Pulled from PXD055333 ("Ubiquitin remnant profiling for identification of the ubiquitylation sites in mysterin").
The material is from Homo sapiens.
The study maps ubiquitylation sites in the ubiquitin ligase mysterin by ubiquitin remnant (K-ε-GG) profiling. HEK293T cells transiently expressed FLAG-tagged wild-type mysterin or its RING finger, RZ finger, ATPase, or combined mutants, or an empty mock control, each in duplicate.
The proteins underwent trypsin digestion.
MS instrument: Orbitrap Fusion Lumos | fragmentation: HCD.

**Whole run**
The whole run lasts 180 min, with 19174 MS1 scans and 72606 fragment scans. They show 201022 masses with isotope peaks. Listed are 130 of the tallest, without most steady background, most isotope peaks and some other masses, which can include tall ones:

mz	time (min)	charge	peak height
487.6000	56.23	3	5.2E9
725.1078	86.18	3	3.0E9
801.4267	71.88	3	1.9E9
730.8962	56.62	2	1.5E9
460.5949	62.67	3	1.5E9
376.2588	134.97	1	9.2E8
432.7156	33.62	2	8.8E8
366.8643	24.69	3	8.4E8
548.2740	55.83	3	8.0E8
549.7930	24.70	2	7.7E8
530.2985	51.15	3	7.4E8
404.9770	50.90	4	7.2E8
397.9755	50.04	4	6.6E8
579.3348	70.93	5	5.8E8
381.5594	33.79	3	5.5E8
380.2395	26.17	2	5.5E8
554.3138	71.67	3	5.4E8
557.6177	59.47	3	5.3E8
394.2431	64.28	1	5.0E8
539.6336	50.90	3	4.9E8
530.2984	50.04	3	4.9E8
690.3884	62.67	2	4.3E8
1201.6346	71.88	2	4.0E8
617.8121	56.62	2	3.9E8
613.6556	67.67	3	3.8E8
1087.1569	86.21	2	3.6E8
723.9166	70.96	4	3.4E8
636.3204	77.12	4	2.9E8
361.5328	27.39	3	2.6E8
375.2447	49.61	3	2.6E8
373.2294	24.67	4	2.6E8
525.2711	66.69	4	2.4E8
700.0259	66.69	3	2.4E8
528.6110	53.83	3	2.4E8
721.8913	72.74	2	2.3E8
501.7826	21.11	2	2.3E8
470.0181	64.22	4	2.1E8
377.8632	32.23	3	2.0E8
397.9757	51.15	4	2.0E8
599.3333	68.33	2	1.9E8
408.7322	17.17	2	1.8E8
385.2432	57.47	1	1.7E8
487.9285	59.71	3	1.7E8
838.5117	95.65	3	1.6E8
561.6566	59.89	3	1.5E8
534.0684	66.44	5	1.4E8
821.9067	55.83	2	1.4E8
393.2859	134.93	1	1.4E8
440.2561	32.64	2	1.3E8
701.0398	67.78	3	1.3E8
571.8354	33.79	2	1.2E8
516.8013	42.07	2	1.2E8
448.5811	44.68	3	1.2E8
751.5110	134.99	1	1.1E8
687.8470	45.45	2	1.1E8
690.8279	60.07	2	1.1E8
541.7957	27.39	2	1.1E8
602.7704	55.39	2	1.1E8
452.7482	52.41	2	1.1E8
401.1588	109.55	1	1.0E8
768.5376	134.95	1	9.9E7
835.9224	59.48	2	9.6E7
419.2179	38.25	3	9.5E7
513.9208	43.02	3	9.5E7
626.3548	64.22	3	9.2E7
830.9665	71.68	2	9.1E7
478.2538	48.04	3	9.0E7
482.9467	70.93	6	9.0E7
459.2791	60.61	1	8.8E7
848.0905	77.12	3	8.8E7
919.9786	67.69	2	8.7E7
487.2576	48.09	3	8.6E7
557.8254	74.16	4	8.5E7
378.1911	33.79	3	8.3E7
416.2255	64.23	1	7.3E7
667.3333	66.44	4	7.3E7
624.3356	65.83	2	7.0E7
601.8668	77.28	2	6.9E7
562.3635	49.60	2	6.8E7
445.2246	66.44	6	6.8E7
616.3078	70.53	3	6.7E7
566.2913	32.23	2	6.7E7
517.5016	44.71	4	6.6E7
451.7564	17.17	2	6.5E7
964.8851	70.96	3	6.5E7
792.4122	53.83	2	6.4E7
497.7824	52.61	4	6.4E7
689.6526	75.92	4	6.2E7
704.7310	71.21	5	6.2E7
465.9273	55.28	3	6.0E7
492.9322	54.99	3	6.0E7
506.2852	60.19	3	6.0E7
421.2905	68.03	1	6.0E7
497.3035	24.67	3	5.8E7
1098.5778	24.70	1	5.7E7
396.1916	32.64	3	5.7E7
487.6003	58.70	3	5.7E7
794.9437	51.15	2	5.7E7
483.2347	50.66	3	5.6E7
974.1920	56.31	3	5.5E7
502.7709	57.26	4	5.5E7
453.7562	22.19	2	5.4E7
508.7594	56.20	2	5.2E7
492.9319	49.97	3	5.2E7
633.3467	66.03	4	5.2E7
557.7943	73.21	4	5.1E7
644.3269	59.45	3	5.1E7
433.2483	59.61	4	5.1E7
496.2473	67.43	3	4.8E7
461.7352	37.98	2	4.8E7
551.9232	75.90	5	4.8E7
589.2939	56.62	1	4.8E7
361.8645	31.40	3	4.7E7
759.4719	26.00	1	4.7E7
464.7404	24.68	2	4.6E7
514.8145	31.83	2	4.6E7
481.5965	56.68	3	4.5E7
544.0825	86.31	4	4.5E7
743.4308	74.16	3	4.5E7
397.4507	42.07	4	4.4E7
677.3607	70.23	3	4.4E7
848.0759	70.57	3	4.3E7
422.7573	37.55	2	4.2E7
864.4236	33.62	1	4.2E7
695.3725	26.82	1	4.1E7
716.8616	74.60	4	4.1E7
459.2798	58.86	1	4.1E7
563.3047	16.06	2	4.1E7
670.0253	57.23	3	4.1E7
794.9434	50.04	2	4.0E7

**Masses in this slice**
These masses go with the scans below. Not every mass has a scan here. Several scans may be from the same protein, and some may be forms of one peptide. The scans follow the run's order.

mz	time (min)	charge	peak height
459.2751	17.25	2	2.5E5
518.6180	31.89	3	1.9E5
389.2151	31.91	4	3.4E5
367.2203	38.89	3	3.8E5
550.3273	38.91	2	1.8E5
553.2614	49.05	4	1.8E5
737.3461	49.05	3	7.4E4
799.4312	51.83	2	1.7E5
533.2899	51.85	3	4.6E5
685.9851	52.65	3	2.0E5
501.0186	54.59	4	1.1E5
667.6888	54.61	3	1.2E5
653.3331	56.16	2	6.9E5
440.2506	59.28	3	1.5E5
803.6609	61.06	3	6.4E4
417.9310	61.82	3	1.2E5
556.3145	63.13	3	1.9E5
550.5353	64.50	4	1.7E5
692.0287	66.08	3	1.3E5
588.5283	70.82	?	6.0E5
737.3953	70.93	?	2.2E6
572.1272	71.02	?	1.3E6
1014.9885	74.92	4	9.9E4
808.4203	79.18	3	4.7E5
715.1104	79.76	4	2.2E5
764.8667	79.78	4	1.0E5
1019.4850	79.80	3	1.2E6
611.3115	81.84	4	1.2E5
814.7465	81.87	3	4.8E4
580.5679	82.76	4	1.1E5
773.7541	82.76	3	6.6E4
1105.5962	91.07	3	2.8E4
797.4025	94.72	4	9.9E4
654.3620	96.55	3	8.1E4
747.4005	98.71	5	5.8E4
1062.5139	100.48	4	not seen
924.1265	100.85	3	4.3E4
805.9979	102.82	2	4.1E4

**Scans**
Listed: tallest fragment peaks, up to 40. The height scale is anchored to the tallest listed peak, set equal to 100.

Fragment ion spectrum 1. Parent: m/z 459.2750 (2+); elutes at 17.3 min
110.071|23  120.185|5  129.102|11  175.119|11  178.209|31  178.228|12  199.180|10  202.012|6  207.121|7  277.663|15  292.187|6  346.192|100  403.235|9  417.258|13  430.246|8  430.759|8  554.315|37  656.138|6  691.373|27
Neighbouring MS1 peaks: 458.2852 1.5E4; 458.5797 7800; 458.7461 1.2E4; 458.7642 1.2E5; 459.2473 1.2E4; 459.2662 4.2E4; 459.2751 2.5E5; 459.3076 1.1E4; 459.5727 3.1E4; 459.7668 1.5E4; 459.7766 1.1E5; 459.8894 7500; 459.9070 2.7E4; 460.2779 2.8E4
Suggested sequence: unknown

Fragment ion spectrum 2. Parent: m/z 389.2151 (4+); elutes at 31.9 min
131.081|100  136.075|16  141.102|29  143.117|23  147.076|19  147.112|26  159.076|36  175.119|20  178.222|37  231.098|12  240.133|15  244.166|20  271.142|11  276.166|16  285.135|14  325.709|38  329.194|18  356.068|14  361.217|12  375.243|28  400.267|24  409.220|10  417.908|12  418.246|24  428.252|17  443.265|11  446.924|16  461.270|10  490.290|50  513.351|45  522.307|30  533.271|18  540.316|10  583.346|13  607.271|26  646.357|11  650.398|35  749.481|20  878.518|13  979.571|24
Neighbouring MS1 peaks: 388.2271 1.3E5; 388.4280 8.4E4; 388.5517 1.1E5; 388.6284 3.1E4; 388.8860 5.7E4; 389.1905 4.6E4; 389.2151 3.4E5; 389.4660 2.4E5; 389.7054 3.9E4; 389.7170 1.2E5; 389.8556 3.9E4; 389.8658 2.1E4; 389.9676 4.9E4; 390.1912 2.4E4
Suggested sequence: SASSK[+114.0429]TEVHIRPK
Assignment confidence: 0.99
Other contenders: none found
Protein: Cytosol aminopeptidase (LAP3, P28838)
Fragment matches: 131.081 [a2] | 490.290 [y8++] | 513.351 [y4] | 325.709 [y5++] | 159.076 [b2] | 650.398 [y5] | 375.243 [y6++] | 147.112 [y1] | 979.571 [y8] | 400.267 [y3] | 749.481 [y6] | 244.166 [y2] | 878.518 [y7] | 231.098 [TE internal] | 646.357 [y10-NH3++]

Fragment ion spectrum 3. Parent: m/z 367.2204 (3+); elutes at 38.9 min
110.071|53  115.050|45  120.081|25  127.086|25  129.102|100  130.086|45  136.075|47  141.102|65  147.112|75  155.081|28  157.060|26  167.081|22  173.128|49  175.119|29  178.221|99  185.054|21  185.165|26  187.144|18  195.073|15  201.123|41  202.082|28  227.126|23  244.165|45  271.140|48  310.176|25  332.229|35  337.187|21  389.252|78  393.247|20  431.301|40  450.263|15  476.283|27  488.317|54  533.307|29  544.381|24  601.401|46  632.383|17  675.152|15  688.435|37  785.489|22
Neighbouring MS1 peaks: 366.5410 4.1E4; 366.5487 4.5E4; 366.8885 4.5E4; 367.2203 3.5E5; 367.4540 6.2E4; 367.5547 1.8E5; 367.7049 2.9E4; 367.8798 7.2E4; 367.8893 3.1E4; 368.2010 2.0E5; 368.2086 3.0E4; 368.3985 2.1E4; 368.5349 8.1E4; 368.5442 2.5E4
Suggested sequence: LSNPSLVK[+114.0429]K
Assignment confidence: 0.99
Other contenders: none found
Protein: Bromodomain adjacent to zinc finger domain protein 1A (BAZ1A, Q9NRL2)
Fragment matches: 129.102 [y1-H2O] | 389.252 [y2] | 147.112 [y1] | 488.317 [y3] | 173.128 [a2] | 601.401 [y4] | 130.086 [y1-NH3] | 201.123 [b2] | 688.435 [y5] | 785.489 [y6] | 393.247 [y6++] | 450.263 [y7++]

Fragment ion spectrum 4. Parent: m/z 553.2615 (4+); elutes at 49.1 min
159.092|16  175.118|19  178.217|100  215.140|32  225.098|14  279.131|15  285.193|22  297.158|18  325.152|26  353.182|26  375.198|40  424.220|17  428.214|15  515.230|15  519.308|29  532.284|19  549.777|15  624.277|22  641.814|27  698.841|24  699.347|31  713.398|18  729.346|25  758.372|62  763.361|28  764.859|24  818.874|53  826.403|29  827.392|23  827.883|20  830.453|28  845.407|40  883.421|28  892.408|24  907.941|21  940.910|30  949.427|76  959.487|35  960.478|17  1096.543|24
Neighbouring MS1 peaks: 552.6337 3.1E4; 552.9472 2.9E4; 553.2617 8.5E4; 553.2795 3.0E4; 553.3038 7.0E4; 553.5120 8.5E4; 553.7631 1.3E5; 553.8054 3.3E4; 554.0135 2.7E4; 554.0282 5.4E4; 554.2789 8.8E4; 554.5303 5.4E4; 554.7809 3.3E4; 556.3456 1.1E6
Suggested sequence: AAGIDEQENWHEGK[+114.0429]ENIR
Assignment confidence: 0.99
Other contenders: none found
Protein: Cytosol aminopeptidase (LAP3, P28838)
Fragment matches: 949.427 [y14++] | 818.874 [y12-NH3++] | 959.487 [y7] | 699.347 [y10++ 13C] | 940.910 [y14-NH3++] | 763.361 [y11++] | 830.453 [y6] | 641.814 [y9++] | 1096.543 [y8] | 698.841 [y10++] | 827.392 [y12++] | 175.118 [y1] | 159.092 [immonium W] | 428.214 [b5]

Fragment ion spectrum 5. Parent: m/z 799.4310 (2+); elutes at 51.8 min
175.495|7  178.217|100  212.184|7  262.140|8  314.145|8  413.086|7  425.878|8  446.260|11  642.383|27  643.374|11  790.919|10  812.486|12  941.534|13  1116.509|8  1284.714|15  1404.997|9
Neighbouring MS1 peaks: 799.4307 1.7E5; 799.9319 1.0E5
Suggested sequence: ANQTK[+114.0429]EGLPVALDK
Assignment confidence: 0.90
Other contenders: none found
Protein: RNA transcription, translation and transport factor protein (RTRAF, Q9Y224)
Fragment matches: 642.383 [y6] | 1284.714 [y11] | 941.534 [y9] | 812.486 [y8] | 446.260 [y4] | 790.919 [prec-NH3++] | 262.140 [y2] | 314.145 [b3]

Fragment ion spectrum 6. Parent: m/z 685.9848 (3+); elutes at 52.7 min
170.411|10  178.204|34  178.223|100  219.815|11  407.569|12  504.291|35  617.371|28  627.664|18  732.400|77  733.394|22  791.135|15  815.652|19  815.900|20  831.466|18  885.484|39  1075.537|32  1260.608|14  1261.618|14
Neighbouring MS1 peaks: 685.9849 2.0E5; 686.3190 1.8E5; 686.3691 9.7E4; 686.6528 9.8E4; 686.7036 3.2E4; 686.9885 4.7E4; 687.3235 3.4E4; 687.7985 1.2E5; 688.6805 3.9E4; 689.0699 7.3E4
Suggested sequence: VGMGSSYNGQDEVDIK[+114.0429]SR
Assignment confidence: 0.90
Other contenders: none found
Protein: Alpha-ketoglutarate-dependent dioxygenase FTO (FTO, Q9C0B1)
Fragment matches: 732.400 [y5] | 504.291 [y3] | 1075.537 [y8] | 617.371 [y4] | 831.466 [y6] | 1261.618 [y10 13C] | 1260.608 [y10]

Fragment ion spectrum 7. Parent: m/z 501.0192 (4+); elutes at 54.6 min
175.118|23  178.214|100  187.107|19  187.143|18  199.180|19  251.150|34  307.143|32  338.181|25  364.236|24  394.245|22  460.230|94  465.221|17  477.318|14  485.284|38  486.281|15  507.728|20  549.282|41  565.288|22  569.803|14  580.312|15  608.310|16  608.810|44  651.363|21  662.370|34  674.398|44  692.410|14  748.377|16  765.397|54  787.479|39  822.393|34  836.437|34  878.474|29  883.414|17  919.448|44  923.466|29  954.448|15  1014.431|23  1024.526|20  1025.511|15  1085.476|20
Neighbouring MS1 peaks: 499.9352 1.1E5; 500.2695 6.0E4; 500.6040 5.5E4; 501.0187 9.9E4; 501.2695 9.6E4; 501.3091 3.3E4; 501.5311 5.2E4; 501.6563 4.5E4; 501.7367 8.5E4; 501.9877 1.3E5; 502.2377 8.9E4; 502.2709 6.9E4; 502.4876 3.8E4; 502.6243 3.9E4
Suggested sequence: LHILASGADVTSANAK[+114.0429]YR
Assignment confidence: 0.99
Other contenders: none found
Protein: Bromodomain adjacent to zinc finger domain protein 1A (BAZ1A, Q9NRL2)
Fragment matches: 765.397 [y5] | 674.398 [b7-H2O] | 836.437 [y6] | 251.150 [b2] | 923.466 [y7] | 878.474 [b9] | 338.181 [y2] | 364.236 [b3] | 175.118 [y1] | 651.363 [y4] | 1024.526 [y8] | 748.377 [y5-NH3] | 580.312 [y3] | 692.410 [b7] | 477.318 [b4]

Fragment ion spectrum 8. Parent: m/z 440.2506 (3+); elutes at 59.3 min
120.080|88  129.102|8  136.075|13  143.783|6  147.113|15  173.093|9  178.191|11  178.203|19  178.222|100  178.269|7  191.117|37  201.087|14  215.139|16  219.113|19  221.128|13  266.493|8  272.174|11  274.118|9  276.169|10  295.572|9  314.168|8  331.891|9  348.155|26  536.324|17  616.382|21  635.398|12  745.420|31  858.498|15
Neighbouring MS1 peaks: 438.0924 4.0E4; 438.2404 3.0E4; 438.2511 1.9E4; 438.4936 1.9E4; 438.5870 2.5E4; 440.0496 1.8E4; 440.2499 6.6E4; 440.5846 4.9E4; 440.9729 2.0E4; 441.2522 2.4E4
Suggested sequence: FAEIIEK[+114.0429]NLK
Assignment confidence: 0.99
Other contenders: none found
Protein: Cytosol aminopeptidase (LAP3, P28838)
Fragment matches: 120.080 [immonium F] | 191.117 [a2] | 745.420 [y5] | 348.155 [b3] | 616.382 [y4] | 219.113 [b2] | 858.498 [y6] | 147.113 [y1] | 201.087 [AE internal] | 173.093 [AE-CO internal] | 314.168 [AEI internal] | 129.102 [y1-H2O]

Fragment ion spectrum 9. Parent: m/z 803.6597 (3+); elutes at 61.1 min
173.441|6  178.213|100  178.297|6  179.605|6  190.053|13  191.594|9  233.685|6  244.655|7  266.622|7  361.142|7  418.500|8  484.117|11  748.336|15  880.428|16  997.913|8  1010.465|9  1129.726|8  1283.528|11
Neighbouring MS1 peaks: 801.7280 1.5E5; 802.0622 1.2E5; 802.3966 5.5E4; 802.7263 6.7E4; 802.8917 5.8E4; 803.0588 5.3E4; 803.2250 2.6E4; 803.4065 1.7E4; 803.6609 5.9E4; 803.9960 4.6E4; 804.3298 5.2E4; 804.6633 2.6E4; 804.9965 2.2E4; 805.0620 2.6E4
Suggested sequence: [+42.0106]-M[+15.9949]DGEEK[+114.0429]TYGGC[+57.0215]EGPDAMYVK
Assignment confidence: 0.60
Other contenders: none found
Protein: Elongin-C (ELOC, Q15369), if the peptide is right
Fragment matches: 880.428 [y8] | 190.053 [b1] | 1283.528 [y12]

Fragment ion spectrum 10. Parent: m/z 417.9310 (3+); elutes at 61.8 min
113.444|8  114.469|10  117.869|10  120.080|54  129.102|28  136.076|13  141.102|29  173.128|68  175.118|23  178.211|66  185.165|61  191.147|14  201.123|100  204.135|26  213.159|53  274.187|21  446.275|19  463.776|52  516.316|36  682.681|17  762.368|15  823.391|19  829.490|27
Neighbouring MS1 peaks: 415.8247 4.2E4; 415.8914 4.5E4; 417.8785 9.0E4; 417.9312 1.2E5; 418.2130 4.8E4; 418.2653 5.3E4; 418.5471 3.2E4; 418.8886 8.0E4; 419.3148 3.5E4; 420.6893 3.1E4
Suggested sequence: VLLPAK[+114.0429]LEVR
Assignment confidence: 0.99
Other contenders: none found
Protein: Mitogen-activated protein kinase kinase kinase 6 (MAP3K6, O95382)
Fragment matches: 185.165 [a2] | 213.159 [b2] | 463.776 [y7++] | 516.316 [y4] | 829.490 [y6] | 175.118 [y1] | 274.187 [y2]

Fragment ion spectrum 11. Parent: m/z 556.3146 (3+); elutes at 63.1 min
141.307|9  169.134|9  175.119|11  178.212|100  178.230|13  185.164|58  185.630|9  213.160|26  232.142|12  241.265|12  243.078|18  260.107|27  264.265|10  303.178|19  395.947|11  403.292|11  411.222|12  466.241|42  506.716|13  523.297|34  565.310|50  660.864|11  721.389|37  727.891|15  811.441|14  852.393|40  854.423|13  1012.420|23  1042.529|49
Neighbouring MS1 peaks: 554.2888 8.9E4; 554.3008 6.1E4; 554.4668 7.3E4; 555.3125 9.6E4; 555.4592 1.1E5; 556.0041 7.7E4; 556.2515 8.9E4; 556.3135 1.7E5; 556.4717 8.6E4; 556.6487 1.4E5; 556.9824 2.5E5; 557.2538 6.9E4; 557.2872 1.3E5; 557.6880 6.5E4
Suggested sequence: LVLGK[+114.0429]GTYGVVYAGR
Assignment confidence: 0.99
Other contenders: none found
Protein: Mitogen-activated protein kinase kinase kinase 6 (MAP3K6, O95382)
Fragment matches: 185.164 [a2] | 565.310 [y5] | 1042.529 [y10] | 466.241 [y4] | 213.160 [b2] | 303.178 [y3] | 727.891 [y13++] | 232.142 [y2] | 175.119 [y1]

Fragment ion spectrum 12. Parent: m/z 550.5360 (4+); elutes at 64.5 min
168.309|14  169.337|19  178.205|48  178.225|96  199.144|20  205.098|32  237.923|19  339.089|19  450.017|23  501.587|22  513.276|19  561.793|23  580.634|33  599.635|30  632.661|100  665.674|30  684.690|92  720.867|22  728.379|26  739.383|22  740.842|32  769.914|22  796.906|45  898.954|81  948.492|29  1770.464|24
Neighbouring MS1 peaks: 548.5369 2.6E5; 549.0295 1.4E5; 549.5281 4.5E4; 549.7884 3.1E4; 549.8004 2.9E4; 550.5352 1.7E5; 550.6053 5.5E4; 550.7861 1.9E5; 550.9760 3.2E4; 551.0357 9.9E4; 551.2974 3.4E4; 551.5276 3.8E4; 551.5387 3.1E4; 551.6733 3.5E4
Suggested sequence: FGVVGFHESLSHELK[+114.0429]AAEK
Assignment confidence: 0.50
Other contenders: FGVVGFHESLSHELKAAEK[+114.0429] (0.40)
Protein: Retinol dehydrogenase 10 (RDH10, Q8IZV5)
Fragment matches for the leading candidate: 632.661 [y16+++] | 684.690 [y18+++] | 898.954 [y15++] | 796.906 [y13++] | 580.634 [y14+++] | 205.098 [b2] | 599.635 [y15+++] | 665.674 [y17+++] | 948.492 [y16++] | 728.379 [y12++] | 199.144 [VV internal]

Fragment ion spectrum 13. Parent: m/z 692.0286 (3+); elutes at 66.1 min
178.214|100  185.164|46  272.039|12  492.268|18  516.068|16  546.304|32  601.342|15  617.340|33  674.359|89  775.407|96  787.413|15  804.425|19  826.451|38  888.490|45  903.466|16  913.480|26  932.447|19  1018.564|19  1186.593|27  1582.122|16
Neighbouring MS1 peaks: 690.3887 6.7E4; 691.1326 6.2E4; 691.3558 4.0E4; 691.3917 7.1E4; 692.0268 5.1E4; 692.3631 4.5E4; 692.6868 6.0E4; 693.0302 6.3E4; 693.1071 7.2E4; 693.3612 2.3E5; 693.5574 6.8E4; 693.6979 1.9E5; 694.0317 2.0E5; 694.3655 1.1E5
Suggested sequence: EK[+114.0429]SVAGQVC[+57.0215]LITGAGSGLGR
Assignment confidence: 0.90
Other contenders: none found
Protein: Retinol dehydrogenase 10 (RDH10, Q8IZV5)
Fragment matches: 775.407 [y9] | 674.359 [y8] | 888.490 [y10] | 617.340 [y7] | 546.304 [y6] | 1186.593 [b10] | 913.480 [b8]

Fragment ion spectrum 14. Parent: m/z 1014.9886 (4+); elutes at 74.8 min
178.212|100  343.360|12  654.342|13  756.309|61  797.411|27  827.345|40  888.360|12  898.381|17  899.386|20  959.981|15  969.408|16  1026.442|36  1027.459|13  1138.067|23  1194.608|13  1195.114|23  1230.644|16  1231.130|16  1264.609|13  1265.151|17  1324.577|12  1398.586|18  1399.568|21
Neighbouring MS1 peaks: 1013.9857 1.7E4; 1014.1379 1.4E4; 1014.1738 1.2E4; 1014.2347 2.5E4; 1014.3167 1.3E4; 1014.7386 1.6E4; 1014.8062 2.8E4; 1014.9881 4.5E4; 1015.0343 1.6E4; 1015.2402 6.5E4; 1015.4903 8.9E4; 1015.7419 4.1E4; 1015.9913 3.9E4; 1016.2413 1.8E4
Suggested sequence: none found

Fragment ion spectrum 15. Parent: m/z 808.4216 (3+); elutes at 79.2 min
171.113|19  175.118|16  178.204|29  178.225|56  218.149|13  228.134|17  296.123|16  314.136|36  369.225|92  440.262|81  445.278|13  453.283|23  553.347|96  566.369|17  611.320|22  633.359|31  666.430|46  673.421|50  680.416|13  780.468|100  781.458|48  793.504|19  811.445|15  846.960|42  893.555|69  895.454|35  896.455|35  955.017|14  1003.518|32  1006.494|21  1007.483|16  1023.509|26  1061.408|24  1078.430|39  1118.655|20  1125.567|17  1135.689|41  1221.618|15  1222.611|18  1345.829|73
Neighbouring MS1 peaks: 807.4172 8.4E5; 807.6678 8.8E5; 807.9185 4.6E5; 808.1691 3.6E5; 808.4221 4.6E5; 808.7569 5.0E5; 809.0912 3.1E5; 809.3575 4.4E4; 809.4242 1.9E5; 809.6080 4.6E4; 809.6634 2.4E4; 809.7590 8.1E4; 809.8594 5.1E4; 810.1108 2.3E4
Suggested sequence: AGLNC[+57.0215]STENMPIK[+114.0429]INLIAPPR
Assignment confidence: 0.90
Other contenders: none found
Protein: Eukaryotic translation initiation factor 2 subunit 1 (EIF2S1, P05198)
Fragment matches: 780.468 [y7] | 553.347 [y5] | 369.225 [y3] | 440.262 [y4] | 1345.829 [y11] | 893.555 [y8] | 673.421 [y11++] | 666.430 [y6] | 1135.689 [y9] | 1078.430 [b10] | 1061.408 [b10-NH3] | 453.283 [PIK[+114.0429] internal] | 1118.655 [y9-NH3] | 171.113 [GL internal] | 228.134 [LN internal] | 566.369 [PIK[+114.0429]I internal] | 175.118 [y1]

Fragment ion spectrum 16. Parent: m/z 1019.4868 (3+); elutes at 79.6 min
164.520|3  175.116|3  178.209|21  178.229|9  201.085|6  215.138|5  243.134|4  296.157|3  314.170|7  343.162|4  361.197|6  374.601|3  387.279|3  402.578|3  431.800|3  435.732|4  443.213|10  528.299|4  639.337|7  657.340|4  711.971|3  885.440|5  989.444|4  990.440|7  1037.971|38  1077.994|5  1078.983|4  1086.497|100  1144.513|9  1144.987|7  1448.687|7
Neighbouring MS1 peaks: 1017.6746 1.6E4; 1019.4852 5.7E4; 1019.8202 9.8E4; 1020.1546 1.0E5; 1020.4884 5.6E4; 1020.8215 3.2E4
Suggested sequence: ELAEITLDPPPNC[+57.0215]SAGPK[+114.0429]GDNIYEWR
Assignment confidence: 0.90
Other contenders: none found
Protein: Ubiquitin-conjugating enzyme E2 E3 (UBE2E3, Q969T4) (or a close relative)
Fragment matches: 1086.497 [y18++] | 1037.971 [y17++] | 443.213 [b4] | 1448.687 [y11] | 314.170 [b3] | 639.337 [b6-H2O] | 201.085 [AE internal] | 361.197 [y2] | 215.138 [a2] | 243.134 [b2] | 657.340 [b6] | 989.444 [y16++] | 343.162 [DNI internal] | 296.157 [b3-H2O] | 175.116 [y1]

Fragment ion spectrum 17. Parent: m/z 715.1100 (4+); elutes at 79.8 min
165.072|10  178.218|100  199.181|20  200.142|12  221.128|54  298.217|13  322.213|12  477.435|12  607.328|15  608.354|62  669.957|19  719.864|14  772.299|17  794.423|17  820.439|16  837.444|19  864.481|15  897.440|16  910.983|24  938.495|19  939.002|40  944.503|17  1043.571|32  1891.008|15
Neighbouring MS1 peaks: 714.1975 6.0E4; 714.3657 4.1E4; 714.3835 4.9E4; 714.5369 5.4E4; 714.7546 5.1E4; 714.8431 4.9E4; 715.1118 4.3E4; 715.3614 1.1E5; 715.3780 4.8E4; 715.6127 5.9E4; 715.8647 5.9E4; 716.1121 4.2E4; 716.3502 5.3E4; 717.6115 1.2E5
Suggested sequence: TFDTFC[+57.0215]PLGPALVTK[+114.0429]DSVADPHNLK
Assignment confidence: 0.60
Other contenders: none found
Protein: Oxaloacetate tautomerase FAHD2B, mitochondrial (FAHD2B, Q6P2I3) (or a close relative), if the peptide is right
Fragment matches: 608.354 [y5] | 221.128 [a2] | 939.002 [y17++ 13C] | 1043.571 [y19++] | 938.495 [y17++] | 794.423 [y7] | 772.299 [b6] | 719.864 [y12++]

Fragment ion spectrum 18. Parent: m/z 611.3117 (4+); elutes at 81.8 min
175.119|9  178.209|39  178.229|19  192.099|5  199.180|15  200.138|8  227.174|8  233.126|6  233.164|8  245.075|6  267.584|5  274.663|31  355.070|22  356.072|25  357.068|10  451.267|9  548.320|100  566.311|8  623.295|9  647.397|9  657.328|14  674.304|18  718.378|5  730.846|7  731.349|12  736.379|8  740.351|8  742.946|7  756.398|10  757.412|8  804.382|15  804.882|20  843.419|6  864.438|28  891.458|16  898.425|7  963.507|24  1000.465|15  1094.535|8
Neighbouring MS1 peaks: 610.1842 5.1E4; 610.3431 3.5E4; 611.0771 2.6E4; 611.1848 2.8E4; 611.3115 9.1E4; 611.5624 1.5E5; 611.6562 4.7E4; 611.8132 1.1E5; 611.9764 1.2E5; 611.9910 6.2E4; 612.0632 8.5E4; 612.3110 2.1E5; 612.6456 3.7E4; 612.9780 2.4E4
Suggested sequence: WAHLDIAGVMTNK[+114.0429]DEVPYLR
Assignment confidence: 0.99
Other contenders: none found
Protein: Cytosol aminopeptidase (LAP3, P28838)
Fragment matches: 548.320 [y4] | 274.663 [y4++] | 864.438 [b8] | 963.507 [b9] | 891.458 [y7] | 175.119 [y1] | 451.267 [y3] | 623.295 [b5] | 736.379 [b6] | 898.425 [b15++]

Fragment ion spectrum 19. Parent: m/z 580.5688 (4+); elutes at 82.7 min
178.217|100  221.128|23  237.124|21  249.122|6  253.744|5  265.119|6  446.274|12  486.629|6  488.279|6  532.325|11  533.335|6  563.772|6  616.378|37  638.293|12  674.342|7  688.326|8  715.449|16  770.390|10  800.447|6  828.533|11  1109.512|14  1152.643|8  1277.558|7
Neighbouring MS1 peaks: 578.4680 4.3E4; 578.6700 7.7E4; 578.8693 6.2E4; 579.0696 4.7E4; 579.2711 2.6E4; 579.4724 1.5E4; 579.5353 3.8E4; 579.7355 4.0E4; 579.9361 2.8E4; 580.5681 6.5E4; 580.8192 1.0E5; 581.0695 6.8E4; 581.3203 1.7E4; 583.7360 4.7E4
Suggested sequence: TFYGLHQDFPSVVLVGLGK[+114.0429]K
Assignment confidence: 0.90
Other contenders: none found
Protein: Cytosol aminopeptidase (LAP3, P28838)
Fragment matches: 616.378 [y5] | 221.128 [a2] | 715.449 [y6] | 1109.512 [b9] | 446.274 [y3] | 638.293 [b11-H2O++] | 828.533 [y7] | 688.326 [b12-NH3++] | 249.122 [b2]

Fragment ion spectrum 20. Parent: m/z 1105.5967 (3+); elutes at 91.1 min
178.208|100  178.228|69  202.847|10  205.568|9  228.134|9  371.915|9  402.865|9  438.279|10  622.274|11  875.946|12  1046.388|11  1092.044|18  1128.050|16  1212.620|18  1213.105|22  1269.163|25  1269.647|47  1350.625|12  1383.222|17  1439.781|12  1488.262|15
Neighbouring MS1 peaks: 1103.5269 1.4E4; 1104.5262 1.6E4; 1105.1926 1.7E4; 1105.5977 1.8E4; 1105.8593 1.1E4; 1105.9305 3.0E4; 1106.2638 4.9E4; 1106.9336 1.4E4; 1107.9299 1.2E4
Suggested sequence: LNLPINIIGLAPLC[+57.0215]ENMPSGK[+114.0429]ANKPGDVVR
Assignment confidence: 0.45
Other contenders: LNLPINIIGLAPLC[+57.0215]ENMPSGKANK[+114.0429]PGDVVR (0.15)
Protein: Cytosol aminopeptidase (LAP3, P28838), if the peptide is right
Fragment matches for the leading candidate: 1269.163 [y23++] | 1092.044 [y19++] | 1212.620 [y22++] | 438.279 [b4] | 228.134 [b2]

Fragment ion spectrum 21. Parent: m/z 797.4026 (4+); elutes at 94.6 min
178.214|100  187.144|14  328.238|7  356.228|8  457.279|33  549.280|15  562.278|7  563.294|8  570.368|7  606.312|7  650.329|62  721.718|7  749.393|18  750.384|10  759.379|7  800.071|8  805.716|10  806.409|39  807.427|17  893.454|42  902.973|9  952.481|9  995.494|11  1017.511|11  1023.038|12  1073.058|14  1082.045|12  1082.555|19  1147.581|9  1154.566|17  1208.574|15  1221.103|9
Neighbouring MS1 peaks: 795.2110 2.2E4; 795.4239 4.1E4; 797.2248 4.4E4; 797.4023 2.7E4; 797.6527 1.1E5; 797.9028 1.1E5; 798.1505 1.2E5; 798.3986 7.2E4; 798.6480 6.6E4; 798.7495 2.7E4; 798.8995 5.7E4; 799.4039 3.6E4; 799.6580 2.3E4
Suggested sequence: none found

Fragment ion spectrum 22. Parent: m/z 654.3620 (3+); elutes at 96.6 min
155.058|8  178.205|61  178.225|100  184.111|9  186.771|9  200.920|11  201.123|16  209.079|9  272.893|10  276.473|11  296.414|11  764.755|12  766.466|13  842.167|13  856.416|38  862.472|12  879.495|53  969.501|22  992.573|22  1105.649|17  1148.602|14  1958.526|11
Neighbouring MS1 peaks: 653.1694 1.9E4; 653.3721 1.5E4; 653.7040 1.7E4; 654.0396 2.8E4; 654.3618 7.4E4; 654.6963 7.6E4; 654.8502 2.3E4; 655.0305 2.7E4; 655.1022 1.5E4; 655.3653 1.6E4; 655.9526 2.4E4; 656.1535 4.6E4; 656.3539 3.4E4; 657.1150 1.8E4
Suggested sequence: DIK[+114.0429]GDNVLINTFSGLLK
Assignment confidence: 0.60
Other contenders: none found
Protein: Mitogen-activated protein kinase kinase kinase 6 (MAP3K6, O95382), if the peptide is right
Fragment matches: 879.495 [y8] | 856.416 [b7] | 969.501 [b8] | 992.573 [y9] | 201.123 [a2] | 862.472 [y8-NH3]

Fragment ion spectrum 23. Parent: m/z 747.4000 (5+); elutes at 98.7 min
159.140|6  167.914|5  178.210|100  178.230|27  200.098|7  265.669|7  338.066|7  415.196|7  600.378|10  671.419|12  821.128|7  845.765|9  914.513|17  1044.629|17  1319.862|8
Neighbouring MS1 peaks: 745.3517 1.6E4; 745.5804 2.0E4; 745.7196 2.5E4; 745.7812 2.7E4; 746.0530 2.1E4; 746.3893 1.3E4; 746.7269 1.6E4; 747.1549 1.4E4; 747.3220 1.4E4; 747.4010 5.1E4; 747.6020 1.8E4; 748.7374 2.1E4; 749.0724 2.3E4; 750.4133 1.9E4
Suggested sequence: ANQTK[+114.0429]EGLPVALDKHILGFDTGDAVLNEAAQILR selected as M+1
Assignment confidence: 0.40
Other contenders: ANQTKEGLPVALDK[+114.0429]HILGFDTGDAVLNEAAQILR selected as M+1 (0.15)
Protein: RNA transcription, translation and transport factor protein (RTRAF, Q9Y224), if the peptide is right
Fragment matches for the leading candidate: 914.513 [y8] | 671.419 [y6] | 600.378 [y5] | 845.765 [b23+++] | 415.196 [b4]

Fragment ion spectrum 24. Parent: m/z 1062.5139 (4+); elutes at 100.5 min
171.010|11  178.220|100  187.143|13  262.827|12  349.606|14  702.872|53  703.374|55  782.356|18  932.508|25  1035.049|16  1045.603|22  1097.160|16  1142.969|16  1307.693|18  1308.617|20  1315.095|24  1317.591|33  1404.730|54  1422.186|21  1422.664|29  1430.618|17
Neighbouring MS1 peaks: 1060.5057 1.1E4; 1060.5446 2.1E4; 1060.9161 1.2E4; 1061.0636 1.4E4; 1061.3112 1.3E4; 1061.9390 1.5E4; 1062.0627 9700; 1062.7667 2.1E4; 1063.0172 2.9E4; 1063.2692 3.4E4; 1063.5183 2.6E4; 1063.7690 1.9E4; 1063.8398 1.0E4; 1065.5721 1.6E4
Suggested sequence: TLPADQK[+114.0429]PEC[+57.0215]RPYWEKDDASMPLPFDLTDIVSELR
Assignment confidence: 0.30
Other contenders: TLPADQKPEC[+57.0215]RPYWEK[+114.0429]DDASMPLPFDLTDIVSELR (0.25)
Protein: Alpha-ketoglutarate-dependent dioxygenase FTO (FTO, Q9C0B1), if the peptide is right
Fragment matches for the leading candidate: 703.374 [y12++ 13C] | 1404.730 [y12] | 702.872 [y12++] | 932.508 [y8] | 1045.603 [y9] | 1422.186 [b23++] | 1307.693 [y11] | 187.143 [a2]

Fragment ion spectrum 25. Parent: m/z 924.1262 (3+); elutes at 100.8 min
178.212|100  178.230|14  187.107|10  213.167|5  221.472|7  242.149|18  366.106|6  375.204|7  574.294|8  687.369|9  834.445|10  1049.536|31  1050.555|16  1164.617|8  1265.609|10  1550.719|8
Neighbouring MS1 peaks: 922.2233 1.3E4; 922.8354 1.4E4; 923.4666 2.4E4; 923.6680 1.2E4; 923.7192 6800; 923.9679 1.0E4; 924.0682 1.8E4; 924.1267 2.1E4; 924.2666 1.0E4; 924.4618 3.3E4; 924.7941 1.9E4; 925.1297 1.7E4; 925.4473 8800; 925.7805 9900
Suggested sequence: IQASTMAFK[+114.0429]QMEQISQFLQAAER
Assignment confidence: 0.90
Other contenders: none found
Protein: Transgelin-2 (TAGLN2, P37802)
Fragment matches: 1049.536 [y9] | 242.149 [b2] | 834.445 [y7] | 687.369 [y6] | 574.294 [y5]

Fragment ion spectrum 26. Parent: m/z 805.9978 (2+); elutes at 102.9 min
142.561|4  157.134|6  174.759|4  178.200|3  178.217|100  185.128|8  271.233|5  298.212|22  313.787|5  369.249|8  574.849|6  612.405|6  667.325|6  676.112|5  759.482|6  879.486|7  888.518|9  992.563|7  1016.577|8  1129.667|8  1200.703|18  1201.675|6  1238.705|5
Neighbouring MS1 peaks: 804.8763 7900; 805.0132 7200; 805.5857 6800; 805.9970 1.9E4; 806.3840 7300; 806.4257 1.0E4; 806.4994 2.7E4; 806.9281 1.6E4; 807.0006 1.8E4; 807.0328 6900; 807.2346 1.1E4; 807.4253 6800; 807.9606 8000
Suggested sequence: no reliable match

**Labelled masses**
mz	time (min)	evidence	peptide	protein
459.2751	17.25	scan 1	not assigned	-
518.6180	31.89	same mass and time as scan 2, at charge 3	SASSK[+114.0429]TEVHIRPK	LAP3
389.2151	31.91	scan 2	SASSK[+114.0429]TEVHIRPK	LAP3
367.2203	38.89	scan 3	LSNPSLVK[+114.0429]K	BAZ1A
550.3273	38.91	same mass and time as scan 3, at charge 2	LSNPSLVK[+114.0429]K	BAZ1A
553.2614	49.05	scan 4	AAGIDEQENWHEGK[+114.0429]ENIR	LAP3
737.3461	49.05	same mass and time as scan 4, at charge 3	AAGIDEQENWHEGK[+114.0429]ENIR	LAP3
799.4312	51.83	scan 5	ANQTK[+114.0429]EGLPVALDK	RTRAF
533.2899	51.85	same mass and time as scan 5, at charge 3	ANQTK[+114.0429]EGLPVALDK	RTRAF
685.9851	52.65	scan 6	VGMGSSYNGQDEVDIK[+114.0429]SR	FTO
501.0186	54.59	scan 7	LHILASGADVTSANAK[+114.0429]YR	BAZ1A
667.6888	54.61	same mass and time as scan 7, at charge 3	LHILASGADVTSANAK[+114.0429]YR	BAZ1A
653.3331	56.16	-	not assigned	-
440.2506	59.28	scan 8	FAEIIEK[+114.0429]NLK	LAP3
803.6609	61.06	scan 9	[+42.0106]-M[+15.9949]DGEEK[+114.0429]TYGGC[+57.0215]EGPDAMYVK (uncertain)	ELOC, if the peptide is right
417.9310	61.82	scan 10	VLLPAK[+114.0429]LEVR	MAP3K6
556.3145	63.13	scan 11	LVLGK[+114.0429]GTYGVVYAGR	MAP3K6
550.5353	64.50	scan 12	FGVVGFHESLSHELK[+114.0429]AAEK (site uncertain)	RDH10
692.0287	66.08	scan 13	EK[+114.0429]SVAGQVC[+57.0215]LITGAGSGLGR	RDH10
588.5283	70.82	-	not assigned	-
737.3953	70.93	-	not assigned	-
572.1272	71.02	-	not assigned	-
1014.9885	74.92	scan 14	not assigned	-
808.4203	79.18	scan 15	AGLNC[+57.0215]STENMPIK[+114.0429]INLIAPPR	EIF2S1
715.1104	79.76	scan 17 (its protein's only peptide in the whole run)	TFDTFC[+57.0215]PLGPALVTK[+114.0429]DSVADPHNLK (uncertain)	FAHD2B (or a close relative), if the peptide is right (rests on one peptide)
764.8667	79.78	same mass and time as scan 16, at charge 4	ELAEITLDPPPNC[+57.0215]SAGPK[+114.0429]GDNIYEWR	UBE2E3 (or a close relative)
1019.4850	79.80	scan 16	ELAEITLDPPPNC[+57.0215]SAGPK[+114.0429]GDNIYEWR	UBE2E3 (or a close relative)
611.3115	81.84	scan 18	WAHLDIAGVMTNK[+114.0429]DEVPYLR	LAP3
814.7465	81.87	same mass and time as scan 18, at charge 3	WAHLDIAGVMTNK[+114.0429]DEVPYLR	LAP3
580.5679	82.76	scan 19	TFYGLHQDFPSVVLVGLGK[+114.0429]K	LAP3
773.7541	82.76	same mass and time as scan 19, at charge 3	TFYGLHQDFPSVVLVGLGK[+114.0429]K	LAP3
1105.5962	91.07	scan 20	LNLPINIIGLAPLC[+57.0215]ENMPSGK[+114.0429]ANKPGDVVR (only a guess)	LAP3, if the peptide is right
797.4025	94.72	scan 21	not assigned	-
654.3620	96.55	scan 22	DIK[+114.0429]GDNVLINTFSGLLK (uncertain)	MAP3K6, if the peptide is right
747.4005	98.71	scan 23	ANQTK[+114.0429]EGLPVALDKHILGFDTGDAVLNEAAQILR selected as M+1 (only a guess)	RTRAF, if the peptide is right
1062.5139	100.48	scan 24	TLPADQK[+114.0429]PEC[+57.0215]RPYWEKDDASMPLPFDLTDIVSELR (only a guess)	FTO, if the peptide is right
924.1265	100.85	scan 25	IQASTMAFK[+114.0429]QMEQISQFLQAAER	TAGLN2
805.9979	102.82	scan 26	not assigned	-

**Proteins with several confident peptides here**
- Scans 2, 4, 8, 18 and 19: 5 peptides of Cytosol aminopeptidase (LAP3, P28838). These scans cover residues 85-122, 215-237 and 477-496 of its 519 residues. Scan 20 may belong here too.
- Scans 3 and 7: 2 peptides of Bromodomain adjacent to zinc finger domain protein 1A (BAZ1A, Q9NRL2). These scans cover residues 555-572 and 591-599 of its 1556 residues.
- Scans 10 and 11: 2 peptides of Mitogen-activated protein kinase kinase kinase 6 (MAP3K6, O95382). These scans cover residues 535-544 and 652-666 of its 1288 residues. Scan 22 may belong here too.
- Scans 12 and 13: 2 peptides of Retinol dehydrogenase 10 (RDH10, Q8IZV5). These scans cover residues 31-50 and 215-233 of its 341 residues.